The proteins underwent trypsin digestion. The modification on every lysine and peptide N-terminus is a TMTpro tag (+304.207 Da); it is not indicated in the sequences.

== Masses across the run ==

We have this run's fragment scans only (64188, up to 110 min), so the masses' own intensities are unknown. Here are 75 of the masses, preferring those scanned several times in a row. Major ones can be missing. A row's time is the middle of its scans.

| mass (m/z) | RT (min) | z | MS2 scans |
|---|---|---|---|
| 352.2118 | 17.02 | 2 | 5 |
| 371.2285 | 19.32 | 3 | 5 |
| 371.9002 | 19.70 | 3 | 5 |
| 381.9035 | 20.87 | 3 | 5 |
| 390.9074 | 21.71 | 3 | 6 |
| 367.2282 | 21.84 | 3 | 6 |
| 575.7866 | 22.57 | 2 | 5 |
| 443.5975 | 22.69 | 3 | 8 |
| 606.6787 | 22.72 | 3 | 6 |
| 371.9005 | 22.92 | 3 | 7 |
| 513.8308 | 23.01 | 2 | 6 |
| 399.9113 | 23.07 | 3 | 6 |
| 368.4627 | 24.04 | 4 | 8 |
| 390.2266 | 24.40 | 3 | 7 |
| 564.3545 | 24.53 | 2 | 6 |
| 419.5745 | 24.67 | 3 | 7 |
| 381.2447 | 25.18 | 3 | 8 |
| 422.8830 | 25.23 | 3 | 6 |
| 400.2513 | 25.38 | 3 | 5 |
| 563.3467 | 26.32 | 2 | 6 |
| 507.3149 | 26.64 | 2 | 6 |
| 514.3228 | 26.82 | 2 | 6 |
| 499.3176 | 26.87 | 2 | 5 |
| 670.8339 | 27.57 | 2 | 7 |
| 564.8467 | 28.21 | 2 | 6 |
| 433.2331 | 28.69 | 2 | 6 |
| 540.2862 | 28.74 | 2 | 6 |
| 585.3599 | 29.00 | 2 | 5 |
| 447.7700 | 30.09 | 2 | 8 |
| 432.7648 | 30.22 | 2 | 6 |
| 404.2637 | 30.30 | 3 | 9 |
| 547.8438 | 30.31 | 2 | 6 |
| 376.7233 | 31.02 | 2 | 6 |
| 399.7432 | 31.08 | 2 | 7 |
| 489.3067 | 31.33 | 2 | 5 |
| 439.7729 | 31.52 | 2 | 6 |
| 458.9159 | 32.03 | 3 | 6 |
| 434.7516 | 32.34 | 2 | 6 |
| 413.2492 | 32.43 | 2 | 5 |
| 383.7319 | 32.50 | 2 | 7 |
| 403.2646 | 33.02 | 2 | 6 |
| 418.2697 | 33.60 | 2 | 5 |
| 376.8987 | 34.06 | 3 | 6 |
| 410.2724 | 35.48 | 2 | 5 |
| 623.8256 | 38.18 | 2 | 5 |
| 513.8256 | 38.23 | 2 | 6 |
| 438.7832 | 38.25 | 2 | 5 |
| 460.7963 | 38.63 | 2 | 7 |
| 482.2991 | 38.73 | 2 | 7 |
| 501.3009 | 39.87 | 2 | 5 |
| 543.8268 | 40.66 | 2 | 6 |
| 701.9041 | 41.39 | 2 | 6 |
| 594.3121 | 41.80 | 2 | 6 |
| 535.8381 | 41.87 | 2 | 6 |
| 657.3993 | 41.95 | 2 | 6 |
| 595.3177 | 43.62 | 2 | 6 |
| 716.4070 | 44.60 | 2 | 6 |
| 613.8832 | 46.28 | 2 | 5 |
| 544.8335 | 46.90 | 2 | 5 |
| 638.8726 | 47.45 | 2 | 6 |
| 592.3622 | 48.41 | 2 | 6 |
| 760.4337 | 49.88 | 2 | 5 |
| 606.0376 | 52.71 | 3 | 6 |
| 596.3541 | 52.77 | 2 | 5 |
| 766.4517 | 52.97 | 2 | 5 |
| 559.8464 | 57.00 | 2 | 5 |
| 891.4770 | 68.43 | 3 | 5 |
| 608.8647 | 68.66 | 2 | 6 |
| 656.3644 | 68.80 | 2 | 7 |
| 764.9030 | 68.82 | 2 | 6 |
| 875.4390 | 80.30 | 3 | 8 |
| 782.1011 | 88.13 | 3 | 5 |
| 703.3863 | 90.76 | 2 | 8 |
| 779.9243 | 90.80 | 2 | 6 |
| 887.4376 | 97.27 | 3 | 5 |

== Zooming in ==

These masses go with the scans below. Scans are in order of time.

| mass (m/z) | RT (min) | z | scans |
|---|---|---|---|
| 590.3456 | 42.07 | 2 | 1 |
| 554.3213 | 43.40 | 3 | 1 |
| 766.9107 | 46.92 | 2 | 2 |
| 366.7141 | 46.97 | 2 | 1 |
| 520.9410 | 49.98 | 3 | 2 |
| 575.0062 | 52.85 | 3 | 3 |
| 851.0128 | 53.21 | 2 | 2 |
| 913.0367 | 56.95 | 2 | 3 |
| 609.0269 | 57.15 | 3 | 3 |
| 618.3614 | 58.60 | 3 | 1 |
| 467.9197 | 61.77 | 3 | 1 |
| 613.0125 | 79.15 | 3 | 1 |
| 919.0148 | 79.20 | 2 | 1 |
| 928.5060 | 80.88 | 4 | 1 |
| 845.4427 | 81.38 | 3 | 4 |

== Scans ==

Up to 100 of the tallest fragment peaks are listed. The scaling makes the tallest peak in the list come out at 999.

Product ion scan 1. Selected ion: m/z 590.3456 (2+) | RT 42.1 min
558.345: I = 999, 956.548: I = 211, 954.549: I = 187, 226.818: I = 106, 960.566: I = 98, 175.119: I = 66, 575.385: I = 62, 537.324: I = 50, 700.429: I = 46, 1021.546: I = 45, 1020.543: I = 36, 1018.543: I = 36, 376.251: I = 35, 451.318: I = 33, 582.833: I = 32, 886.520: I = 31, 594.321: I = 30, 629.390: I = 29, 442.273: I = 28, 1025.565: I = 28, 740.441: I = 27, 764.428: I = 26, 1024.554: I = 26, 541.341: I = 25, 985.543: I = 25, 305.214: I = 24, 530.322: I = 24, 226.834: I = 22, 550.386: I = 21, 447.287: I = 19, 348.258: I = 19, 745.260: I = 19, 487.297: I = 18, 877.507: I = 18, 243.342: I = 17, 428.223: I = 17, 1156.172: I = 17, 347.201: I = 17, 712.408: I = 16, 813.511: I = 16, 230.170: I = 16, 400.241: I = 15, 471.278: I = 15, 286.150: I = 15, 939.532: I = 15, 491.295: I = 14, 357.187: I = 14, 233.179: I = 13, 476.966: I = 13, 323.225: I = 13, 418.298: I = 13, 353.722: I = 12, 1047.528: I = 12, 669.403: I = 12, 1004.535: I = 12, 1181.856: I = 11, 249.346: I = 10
Fragment matches:
175.12	y1 +R
487.30	y4 +ALQ
376.25	b1 +A
447.29	b2 +A
594.32	b3 +M[Oxidation]
764.43	b5 +VA
877.51	b6 +L
286.15	y2-NH3
669.40	y6-CH4SO
740.44	y7-CH4SO
530.32	b3-CH4SO
629.39	b4-CH4SO
700.43	b5-CH4SO
813.51	b6-CH4SO
348.26	a1
558.35	precursor-CH4SO++
305.21	cleaved tag
Sequence: AAM[Oxidation]VALQR
Probability: 90%

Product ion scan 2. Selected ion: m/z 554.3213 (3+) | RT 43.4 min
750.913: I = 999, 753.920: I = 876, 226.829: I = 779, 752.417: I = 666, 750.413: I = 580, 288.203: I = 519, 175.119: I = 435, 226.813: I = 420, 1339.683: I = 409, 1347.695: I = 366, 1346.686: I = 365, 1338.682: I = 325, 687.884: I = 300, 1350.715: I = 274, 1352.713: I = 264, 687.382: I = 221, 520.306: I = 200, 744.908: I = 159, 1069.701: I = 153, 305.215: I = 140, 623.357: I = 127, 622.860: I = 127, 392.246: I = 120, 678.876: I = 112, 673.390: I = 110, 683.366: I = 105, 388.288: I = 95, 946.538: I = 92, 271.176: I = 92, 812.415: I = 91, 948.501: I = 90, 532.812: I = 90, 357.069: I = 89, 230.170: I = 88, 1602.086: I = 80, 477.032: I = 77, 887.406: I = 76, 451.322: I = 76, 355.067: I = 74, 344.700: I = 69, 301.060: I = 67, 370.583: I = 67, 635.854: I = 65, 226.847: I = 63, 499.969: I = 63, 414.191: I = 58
Fragment matches:
175.12	y1 +R
288.20	y2 +L
392.25	b1 +S
520.31	b3 +GA
683.37	b4 +Y
812.42	b5 +E
622.86	b6++ +K
687.38	b7++ +E
271.18	y2-NH3
305.22	cleaved tag
623.36	b6++ iso1
687.88	b7++ iso1
Sequence: SGAYEKELR
Probability: 99%

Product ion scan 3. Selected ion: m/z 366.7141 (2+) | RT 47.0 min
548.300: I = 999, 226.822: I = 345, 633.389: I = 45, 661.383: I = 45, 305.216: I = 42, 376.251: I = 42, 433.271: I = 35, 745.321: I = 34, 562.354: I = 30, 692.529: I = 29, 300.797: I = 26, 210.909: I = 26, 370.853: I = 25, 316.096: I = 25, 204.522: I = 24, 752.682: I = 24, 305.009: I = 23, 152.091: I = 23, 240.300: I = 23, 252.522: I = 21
Fragment matches: none made
Sequence: unknown

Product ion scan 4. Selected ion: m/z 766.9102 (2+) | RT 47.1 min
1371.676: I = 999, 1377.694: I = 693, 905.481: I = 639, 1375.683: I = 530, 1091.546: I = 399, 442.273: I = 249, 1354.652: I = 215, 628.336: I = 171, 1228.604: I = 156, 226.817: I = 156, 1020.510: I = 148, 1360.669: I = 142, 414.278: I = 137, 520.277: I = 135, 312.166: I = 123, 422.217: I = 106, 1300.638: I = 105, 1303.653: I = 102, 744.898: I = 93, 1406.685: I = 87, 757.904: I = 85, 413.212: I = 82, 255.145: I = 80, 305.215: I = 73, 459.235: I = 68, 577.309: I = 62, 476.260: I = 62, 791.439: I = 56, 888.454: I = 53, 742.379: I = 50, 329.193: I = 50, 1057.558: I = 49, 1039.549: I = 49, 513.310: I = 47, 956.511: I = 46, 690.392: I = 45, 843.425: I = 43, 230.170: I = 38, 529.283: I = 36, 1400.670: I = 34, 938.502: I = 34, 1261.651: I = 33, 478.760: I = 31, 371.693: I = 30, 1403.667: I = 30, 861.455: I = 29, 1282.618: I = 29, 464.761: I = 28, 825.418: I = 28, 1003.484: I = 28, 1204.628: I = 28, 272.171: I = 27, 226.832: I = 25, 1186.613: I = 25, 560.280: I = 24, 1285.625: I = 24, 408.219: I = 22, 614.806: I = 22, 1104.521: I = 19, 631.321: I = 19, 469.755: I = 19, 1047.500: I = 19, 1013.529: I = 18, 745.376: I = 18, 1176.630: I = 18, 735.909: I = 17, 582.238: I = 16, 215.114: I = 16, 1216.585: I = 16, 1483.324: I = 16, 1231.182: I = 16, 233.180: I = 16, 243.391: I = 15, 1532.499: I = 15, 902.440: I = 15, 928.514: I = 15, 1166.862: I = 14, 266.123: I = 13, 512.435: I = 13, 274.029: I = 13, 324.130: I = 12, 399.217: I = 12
Fragment matches:
272.17	y2 +PR
329.19	y3 +G
476.26	y4 +F
577.31	y5 +T
690.39	y6 +L
791.44	y7 +T
905.48	y8 +N
1020.51	y9 +D
1091.55	y10 +A
442.27	b1 +H
513.31	b2 +A
628.34	b3 +D
742.38	b4 +N
843.43	b5 +T
422.22	b5++
956.51	b6 +L
478.76	b6++
1057.56	b7 +T
529.28	b7++
1204.63	b8 +F
1261.65	b9 +G
255.15	y2-NH3
312.17	y3-NH3
459.24	y4-NH3
560.28	y5-NH3
888.45	y8-NH3
1003.48	y9-NH3
825.42	b5-H2O
413.21	b5-H2O++
938.50	b6-H2O
469.76	b6-H2O++
1039.55	b7-H2O
520.28	b7-H2O++
1186.61	b8-H2O
414.28	a1
928.51	a6
1176.63	a8
757.90	precursor-H2O++
305.22	cleaved tag
Sequence: HADNTLTFGPR
Probability: 99%

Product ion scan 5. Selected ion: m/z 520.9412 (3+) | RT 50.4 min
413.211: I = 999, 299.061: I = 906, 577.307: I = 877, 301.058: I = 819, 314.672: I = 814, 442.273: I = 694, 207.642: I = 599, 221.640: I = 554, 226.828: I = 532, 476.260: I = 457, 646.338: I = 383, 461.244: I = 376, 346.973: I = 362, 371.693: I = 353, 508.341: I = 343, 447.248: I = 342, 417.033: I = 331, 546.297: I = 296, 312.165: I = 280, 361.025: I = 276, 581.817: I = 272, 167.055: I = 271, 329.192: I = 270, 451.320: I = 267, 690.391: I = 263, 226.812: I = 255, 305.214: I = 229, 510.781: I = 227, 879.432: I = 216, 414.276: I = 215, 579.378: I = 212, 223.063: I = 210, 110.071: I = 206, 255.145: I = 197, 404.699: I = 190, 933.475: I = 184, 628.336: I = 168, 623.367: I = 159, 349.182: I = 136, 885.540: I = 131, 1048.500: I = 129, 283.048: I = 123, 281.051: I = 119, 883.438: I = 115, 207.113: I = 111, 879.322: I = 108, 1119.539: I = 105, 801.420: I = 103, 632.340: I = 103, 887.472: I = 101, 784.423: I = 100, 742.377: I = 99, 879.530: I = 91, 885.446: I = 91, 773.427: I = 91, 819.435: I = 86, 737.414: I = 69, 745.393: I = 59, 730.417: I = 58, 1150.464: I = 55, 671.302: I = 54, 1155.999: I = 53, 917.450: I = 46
Compared with scan 4, this peptide measures about 28.00 Da heavier. Recurring here: that scan's b1, b3, b4, y3, y4, y5 and y6. Shifted by that mass: scan 4's y7 to 819.44, y8 to 933.48, y9 to 1048.50, y10 to 1119.54.
Fragment matches:
329.19	y3 +GPR
476.26	y4 +F
577.31	y5 +T
690.39	y6 +L
819.44	y7 +T[Formyl]
933.48	y8 +N
1048.50	y9 +D
1119.54	y10 +A
442.27	b1 +H
221.64	b1++
628.34	b3 +AD
314.67	b3++
742.38	b4 +N
371.69	b4++
255.15	y2-NH3
312.17	y3-NH3
801.42	y7-H2O
414.28	a1
110.07	imm H
305.21	cleaved tag
Sequence: HADNT[Formyl]LTFGPR
Probability: 90%

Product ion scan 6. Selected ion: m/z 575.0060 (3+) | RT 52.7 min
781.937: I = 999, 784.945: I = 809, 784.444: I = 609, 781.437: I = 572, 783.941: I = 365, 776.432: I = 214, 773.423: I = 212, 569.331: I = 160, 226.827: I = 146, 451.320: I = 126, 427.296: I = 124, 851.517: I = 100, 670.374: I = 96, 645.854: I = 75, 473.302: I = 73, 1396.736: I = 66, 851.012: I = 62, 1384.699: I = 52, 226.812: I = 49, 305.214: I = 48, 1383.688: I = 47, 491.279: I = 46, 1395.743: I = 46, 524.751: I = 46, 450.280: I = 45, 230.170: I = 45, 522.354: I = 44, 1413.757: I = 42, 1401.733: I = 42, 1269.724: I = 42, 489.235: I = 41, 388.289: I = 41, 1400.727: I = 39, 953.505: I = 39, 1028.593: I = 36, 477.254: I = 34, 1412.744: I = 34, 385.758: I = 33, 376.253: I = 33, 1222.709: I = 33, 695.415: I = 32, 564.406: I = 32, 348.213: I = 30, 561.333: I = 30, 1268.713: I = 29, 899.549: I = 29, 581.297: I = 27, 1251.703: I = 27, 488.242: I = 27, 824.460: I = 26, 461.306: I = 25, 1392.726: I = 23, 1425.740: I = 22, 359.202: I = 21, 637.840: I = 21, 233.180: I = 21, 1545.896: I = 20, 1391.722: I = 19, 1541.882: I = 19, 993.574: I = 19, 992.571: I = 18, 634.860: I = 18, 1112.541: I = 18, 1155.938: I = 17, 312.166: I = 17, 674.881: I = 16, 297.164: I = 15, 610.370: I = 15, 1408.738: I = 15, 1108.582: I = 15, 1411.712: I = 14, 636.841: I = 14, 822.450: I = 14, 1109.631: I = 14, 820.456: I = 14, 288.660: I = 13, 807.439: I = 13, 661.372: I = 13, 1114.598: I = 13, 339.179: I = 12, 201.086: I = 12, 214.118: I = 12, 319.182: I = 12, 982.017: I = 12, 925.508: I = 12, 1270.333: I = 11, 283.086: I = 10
Fragment matches: none made
Sequence: no peptide assigned

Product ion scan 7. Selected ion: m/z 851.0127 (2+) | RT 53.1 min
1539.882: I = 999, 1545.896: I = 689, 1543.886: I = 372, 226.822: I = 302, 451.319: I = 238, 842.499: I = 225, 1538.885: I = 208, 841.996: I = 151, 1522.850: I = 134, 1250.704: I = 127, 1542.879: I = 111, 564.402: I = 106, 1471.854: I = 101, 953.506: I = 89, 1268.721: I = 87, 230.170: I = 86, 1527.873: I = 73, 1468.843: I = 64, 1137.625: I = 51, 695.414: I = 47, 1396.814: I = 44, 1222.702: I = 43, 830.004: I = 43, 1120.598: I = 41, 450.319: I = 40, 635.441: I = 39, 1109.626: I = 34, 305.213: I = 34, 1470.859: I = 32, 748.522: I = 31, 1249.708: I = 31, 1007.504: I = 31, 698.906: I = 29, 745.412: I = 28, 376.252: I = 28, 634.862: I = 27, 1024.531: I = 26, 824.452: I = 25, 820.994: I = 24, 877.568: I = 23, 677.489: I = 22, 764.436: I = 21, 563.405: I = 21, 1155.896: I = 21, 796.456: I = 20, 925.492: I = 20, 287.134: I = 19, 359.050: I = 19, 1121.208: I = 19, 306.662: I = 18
Fragment matches:
451.32	y1 +K
564.40	y2 +I
677.49	y3 +I
748.52	y4 +A
877.57	y5 +E
376.25	b1 +A
695.41	b3 +YR
824.45	b4 +E
953.51	b5 +E
1024.53	b6 +A
1137.63	b7 +I
1250.70	b8 +I
1007.50	b6-NH3
1120.60	b7-NH3
1109.63	a7
1222.70	a8
842.00	precursor-H2O++
842.50	precursor-NH3++
305.21	cleaved tag
Sequence: AYREEAIIK
Probability: 99%

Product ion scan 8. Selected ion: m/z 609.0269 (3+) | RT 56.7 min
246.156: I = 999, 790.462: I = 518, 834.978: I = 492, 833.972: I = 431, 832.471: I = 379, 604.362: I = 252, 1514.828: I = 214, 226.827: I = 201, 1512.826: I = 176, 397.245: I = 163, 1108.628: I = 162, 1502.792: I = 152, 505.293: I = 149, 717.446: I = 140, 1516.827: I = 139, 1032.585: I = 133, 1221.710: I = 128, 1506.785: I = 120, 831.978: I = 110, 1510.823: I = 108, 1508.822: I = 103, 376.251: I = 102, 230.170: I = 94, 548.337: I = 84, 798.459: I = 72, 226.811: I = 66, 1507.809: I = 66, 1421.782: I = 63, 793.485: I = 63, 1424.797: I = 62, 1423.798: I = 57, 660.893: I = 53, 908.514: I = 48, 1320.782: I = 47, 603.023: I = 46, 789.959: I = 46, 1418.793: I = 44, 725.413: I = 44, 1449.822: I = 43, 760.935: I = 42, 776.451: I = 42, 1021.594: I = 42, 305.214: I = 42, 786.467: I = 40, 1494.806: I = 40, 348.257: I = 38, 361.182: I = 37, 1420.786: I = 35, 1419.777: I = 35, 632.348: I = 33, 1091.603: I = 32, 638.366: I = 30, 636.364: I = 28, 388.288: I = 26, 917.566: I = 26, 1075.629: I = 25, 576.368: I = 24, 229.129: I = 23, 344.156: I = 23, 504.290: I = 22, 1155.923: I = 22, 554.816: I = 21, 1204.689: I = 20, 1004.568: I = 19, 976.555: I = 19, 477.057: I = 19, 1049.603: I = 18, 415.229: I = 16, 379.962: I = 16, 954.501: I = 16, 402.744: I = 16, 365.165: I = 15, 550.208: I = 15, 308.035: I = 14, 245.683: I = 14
Fragment matches:
246.16	y2 +AR
361.18	y3 +D
793.49	y4 +K
397.25	y4++
908.51	y5 +D
1021.59	y6 +I
1108.63	y7 +S
554.82	y7++
1221.71	y8 +I
1320.78	y9 +V
660.89	y9++
1449.82	y10 +E
725.41	y10++
376.25	b1 +A
505.29	b2 +E
604.36	b3 +V
717.45	b4 +I
917.57	b6 +SI
1032.59	b7 +D
790.46	b9++ +KD
229.13	y2-NH3
344.16	y3-NH3
776.45	y4-NH3
1004.57	y6-NH3
1091.60	y7-NH3
1204.69	y8-NH3
786.47	b5-H2O
348.26	a1
576.37	a3
603.02	precursor-H2O+++
548.34	int DK
305.21	cleaved tag
Sequence: AEVISIDKDAR
Probability: 99%

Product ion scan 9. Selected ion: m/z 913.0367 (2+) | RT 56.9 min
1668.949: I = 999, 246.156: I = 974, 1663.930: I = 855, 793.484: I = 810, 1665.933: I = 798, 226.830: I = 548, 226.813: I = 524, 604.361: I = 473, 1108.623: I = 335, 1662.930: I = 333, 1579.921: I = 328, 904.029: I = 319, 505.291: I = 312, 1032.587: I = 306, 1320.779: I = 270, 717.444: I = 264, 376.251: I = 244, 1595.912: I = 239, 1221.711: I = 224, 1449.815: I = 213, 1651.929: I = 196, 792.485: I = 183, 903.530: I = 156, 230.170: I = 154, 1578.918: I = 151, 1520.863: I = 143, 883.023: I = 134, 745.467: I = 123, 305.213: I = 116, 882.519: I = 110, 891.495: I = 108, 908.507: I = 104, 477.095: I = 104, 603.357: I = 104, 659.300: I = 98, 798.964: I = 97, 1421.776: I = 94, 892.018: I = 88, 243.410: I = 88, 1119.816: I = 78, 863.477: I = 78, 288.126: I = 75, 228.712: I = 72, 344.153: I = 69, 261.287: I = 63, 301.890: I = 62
The same neutral mass as scan 8, at another charge and at about the same time. Recurring here: scan 8's b7, y2, y4, y5, y7, y8, y9 and y10.
Fragment matches:
246.16	y2 +AR
793.48	y4 +KD
908.51	y5 +D
1108.62	y7 +SI
1221.71	y8 +I
1320.78	y9 +V
1449.82	y10 +E
376.25	b1 +A
505.29	b2 +E
604.36	b3 +V
717.44	b4 +I
1032.59	b7 +SID
1579.92	b9 +KD
344.15	y3-NH3
904.03	precursor-H2O++
305.21	cleaved tag
Sequence: AEVISIDKDAR
Probability: 99%

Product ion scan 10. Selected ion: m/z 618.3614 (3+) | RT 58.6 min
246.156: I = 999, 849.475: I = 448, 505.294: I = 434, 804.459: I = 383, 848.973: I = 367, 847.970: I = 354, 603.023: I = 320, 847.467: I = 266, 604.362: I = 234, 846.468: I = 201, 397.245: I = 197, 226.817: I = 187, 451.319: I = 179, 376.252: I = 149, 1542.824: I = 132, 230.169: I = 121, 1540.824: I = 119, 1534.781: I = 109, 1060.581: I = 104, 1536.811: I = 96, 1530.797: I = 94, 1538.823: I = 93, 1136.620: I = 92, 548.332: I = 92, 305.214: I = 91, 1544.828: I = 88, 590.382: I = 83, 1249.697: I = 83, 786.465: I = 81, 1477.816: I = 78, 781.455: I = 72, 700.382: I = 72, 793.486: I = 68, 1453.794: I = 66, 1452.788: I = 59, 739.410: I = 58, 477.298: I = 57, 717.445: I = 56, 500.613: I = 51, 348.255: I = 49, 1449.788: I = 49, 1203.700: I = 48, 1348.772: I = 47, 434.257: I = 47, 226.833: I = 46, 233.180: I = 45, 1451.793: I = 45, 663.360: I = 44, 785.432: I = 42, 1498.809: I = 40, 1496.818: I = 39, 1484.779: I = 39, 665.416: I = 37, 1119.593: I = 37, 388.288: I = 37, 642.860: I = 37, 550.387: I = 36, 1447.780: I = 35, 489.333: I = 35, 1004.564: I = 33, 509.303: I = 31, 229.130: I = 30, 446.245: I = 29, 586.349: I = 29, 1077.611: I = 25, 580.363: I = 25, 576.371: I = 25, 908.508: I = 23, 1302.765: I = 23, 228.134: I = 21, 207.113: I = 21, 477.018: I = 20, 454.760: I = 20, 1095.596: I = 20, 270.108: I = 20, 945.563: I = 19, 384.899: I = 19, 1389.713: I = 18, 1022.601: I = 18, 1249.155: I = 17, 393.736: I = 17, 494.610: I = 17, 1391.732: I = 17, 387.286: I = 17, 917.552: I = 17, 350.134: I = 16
Compared with scan 8, the neutral mass is about 28.00 Da heavier. The peaks in common include scan 8's b1, b2, b3, b4, y2, y4, y4++ and y5. Shifted by that mass, divided by the ion's charge: that scan's b6 to 945.56, b7 to 1060.58, b9++ to 804.46, y7 to 1136.62, y8 to 1249.70.
Fragment matches:
246.16	y2 +AR
793.49	y4 +KD
397.25	y4++
908.51	y5 +D
454.76	y5++
1136.62	y7 +S[Formyl]I
1249.70	y8 +I
1348.77	y9 +V
1477.82	y10 +E
739.41	y10++
376.25	b1 +A
505.29	b2 +E
604.36	b3 +V
717.45	b4 +I
945.56	b6 +S[Formyl]I
1060.58	b7 +D
804.46	b9++ +KD
229.13	y2-NH3
446.25	y5-NH3++
1004.56	y6-NH3
1119.59	y7-NH3
586.35	b3-H2O
348.26	a1
477.30	a2
576.37	a3
548.33	int DK
663.36	int DKD
305.21	cleaved tag
Sequence: AEVIS[Formyl]IDKDAR
Probability: 85%

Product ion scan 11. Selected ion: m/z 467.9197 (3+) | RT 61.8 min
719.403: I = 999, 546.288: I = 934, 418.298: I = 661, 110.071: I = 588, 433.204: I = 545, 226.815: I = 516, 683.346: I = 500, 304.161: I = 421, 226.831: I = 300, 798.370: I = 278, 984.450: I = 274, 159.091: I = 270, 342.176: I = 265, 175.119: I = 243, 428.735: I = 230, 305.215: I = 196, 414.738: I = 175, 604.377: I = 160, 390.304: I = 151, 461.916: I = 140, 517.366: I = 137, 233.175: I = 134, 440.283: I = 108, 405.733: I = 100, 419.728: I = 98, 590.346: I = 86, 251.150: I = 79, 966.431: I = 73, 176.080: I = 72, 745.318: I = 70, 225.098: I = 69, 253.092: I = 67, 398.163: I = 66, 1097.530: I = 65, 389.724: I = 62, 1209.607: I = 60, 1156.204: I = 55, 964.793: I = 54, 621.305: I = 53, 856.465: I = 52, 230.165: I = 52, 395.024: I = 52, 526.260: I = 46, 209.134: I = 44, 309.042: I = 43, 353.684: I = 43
Fragment matches:
175.12	y1 +R
304.16	y2 +E
433.20	y3 +E
546.29	y4 +L
683.35	y5 +H
342.18	y5++
798.37	y6 +D
984.45	y7 +W
418.30	b1 +L
604.38	b2 +W
719.40	b3 +D
856.47	b4 +H
428.74	b4++
419.73	b4-H2O++
390.30	a1
461.92	precursor-H2O+++
225.10	int DH-CO
251.15	int HL
253.09	int DH
110.07	imm H
159.09	imm W
305.22	cleaved tag
Sequence: LWDHLEER
Probability: 99%

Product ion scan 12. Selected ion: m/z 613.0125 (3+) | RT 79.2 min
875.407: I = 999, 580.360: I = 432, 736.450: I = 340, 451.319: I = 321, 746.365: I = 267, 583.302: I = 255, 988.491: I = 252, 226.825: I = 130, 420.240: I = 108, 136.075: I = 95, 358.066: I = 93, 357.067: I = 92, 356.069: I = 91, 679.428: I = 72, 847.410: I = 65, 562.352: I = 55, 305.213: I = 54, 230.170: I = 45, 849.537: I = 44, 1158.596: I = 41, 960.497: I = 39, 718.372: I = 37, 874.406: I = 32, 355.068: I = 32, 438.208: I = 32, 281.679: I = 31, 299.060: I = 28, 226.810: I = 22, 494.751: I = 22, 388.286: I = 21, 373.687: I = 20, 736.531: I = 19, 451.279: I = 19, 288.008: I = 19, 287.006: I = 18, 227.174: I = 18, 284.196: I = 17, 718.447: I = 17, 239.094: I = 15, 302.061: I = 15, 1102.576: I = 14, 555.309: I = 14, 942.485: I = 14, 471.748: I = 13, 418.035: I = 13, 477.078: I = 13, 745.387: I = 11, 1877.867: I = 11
Fragment matches:
451.32	y1 +K
580.36	y2 +E
679.43	y3 +V
736.45	y4 +G
849.54	y5 +L
420.24	b1 +D
583.30	b2 +Y
746.37	b3 +Y
875.41	b4 +E
988.49	b5 +I
1158.60	b7 +LG
562.35	y2-H2O
281.68	y2-H2O++
555.31	a2
718.37	a3
847.41	a4
960.50	a5
227.17	int IL
284.20	int ILG
136.08	imm Y
305.21	cleaved tag
Sequence: DYYEILGVEK
Probability: 99%

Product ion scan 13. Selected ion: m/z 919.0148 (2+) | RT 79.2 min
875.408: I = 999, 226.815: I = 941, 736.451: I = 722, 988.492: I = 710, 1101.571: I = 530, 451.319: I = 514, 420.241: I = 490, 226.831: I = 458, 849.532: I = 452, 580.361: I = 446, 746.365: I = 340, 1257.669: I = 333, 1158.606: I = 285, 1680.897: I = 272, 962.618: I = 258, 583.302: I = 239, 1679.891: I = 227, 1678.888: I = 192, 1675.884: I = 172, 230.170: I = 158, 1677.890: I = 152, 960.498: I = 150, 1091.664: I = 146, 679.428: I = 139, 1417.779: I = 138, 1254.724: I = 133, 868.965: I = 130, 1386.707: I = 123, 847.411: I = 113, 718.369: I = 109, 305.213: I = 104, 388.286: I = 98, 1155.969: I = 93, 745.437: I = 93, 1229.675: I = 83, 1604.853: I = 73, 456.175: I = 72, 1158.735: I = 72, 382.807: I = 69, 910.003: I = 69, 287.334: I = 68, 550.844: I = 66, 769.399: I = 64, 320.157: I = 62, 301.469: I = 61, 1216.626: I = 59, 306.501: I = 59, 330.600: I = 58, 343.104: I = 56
The same neutral mass as scan 12, in a different charge state and at about the same time. The peaks in common include scan 12's b4, b5, b7, y1, y2, y3, y4 and y5.
Fragment matches:
451.32	y1 +K
580.36	y2 +E
679.43	y3 +V
736.45	y4 +G
849.53	y5 +L
962.62	y6 +I
1091.66	y7 +E
1254.72	y8 +Y
1417.78	y9 +Y
420.24	b1 +D
583.30	b2 +Y
746.37	b3 +Y
875.41	b4 +E
988.49	b5 +I
1101.57	b6 +L
1158.61	b7 +G
1257.67	b8 +V
1386.71	b9 +E
718.37	a3
847.41	a4
960.50	a5
1229.68	a8
910.00	precursor-H2O++
456.18	int YYE
305.21	cleaved tag
Sequence: DYYEILGVEK
Probability: 99%

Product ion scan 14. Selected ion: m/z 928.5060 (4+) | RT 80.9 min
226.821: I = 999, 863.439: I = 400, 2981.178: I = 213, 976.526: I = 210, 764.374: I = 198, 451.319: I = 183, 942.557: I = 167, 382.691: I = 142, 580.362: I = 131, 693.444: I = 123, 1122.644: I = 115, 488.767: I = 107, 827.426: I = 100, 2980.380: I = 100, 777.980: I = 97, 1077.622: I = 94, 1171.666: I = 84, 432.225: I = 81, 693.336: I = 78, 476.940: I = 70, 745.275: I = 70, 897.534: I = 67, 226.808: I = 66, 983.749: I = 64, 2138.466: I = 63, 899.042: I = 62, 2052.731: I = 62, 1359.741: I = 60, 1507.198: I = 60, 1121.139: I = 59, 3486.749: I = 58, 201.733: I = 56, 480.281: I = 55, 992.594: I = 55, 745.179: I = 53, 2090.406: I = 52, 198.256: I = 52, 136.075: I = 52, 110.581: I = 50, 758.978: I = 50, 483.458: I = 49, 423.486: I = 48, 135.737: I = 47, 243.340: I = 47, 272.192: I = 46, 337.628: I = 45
Fragment matches:
451.32	y1 +K
580.36	y2 +E
693.44	y3 +I
897.53	y5 +GF
1122.64	y8 +GPA
777.98	y9++ +K
899.04	y11++ +EI
942.56	y12++ +S
1077.62	y15++ +GNV
1121.14	y16++ +S
1171.67	y17++ +T
693.34	b4
764.37	b5 +A
863.44	b6 +V
976.53	b7 +L
136.08	imm Y
Sequence: DGSEAVLYETTSGNVSEIKGPAGFIEK
Probability: 99%

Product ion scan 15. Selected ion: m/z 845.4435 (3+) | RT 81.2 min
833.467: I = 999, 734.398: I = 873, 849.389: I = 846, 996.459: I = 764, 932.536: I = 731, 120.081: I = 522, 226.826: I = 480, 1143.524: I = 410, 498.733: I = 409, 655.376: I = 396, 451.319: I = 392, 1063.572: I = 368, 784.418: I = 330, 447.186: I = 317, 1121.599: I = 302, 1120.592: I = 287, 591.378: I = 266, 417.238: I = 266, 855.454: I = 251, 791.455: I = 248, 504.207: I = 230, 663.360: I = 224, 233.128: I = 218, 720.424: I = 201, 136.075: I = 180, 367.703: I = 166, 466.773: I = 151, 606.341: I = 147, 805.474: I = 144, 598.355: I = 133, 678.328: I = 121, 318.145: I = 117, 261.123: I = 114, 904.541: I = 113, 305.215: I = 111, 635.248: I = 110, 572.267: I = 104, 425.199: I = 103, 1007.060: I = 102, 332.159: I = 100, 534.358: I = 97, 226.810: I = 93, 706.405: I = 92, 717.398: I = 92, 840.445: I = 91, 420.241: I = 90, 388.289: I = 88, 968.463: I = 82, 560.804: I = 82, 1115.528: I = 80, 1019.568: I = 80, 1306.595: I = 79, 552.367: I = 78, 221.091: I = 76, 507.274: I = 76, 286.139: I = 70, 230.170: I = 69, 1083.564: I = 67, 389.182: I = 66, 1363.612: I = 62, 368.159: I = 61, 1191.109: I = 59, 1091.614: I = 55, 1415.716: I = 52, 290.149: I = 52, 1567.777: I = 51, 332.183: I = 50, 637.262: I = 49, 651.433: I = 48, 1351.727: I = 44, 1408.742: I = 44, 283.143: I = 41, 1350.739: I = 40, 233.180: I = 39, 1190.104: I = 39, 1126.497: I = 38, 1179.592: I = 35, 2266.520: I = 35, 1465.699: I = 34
Fragment matches:
451.32	y1 +K
598.36	y2 +M[Oxidation]
655.38	y3 +G
784.42	y4 +E
855.45	y5 +A
1083.56	y7 +DL
420.24	b1 +D
507.27	b2 +S
606.34	b3 +V
663.36	b4 +G
734.40	b5 +A
833.47	b6 +V
932.54	b7 +V
1063.57	b8 +M
1120.59	b9 +G
534.36	y2-CH4SO
591.38	y3-CH4SO
720.42	y4-CH4SO
791.46	y5-CH4SO
1019.57	y7-CH4SO
706.41	a5
805.47	a6
904.54	a7
318.15	int GPY
332.16	int PYA
389.18	int GPYA
447.19	int PYAD
136.08	imm Y
305.22	cleaved tag
1121.60	b9 iso1
Sequence: DSVGAVVMGPYADLAEGM[Oxidation]K
Probability: 99%

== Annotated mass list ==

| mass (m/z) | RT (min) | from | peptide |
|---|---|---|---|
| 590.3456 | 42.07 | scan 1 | AAM[Oxidation]VALQR |
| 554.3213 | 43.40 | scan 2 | SGAYEKELR |
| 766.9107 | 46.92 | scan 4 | HADNTLTFGPR |
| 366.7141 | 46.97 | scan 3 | unassigned |
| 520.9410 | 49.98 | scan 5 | HADNT[Formyl]LTFGPR |
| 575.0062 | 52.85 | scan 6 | unassigned |
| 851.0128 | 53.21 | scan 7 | AYREEAIIK |
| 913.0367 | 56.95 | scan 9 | AEVISIDKDAR |
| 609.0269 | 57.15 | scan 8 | AEVISIDKDAR |
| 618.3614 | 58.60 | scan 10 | AEVIS[Formyl]IDKDAR |
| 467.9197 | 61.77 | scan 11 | LWDHLEER |
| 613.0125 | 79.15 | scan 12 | DYYEILGVEK |
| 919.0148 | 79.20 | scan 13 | DYYEILGVEK |
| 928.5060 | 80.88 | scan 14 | DGSEAVLYETTSGNVSEIKGPAGFIEK |
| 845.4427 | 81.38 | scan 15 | DSVGAVVMGPYADLAEGM[Oxidation]K |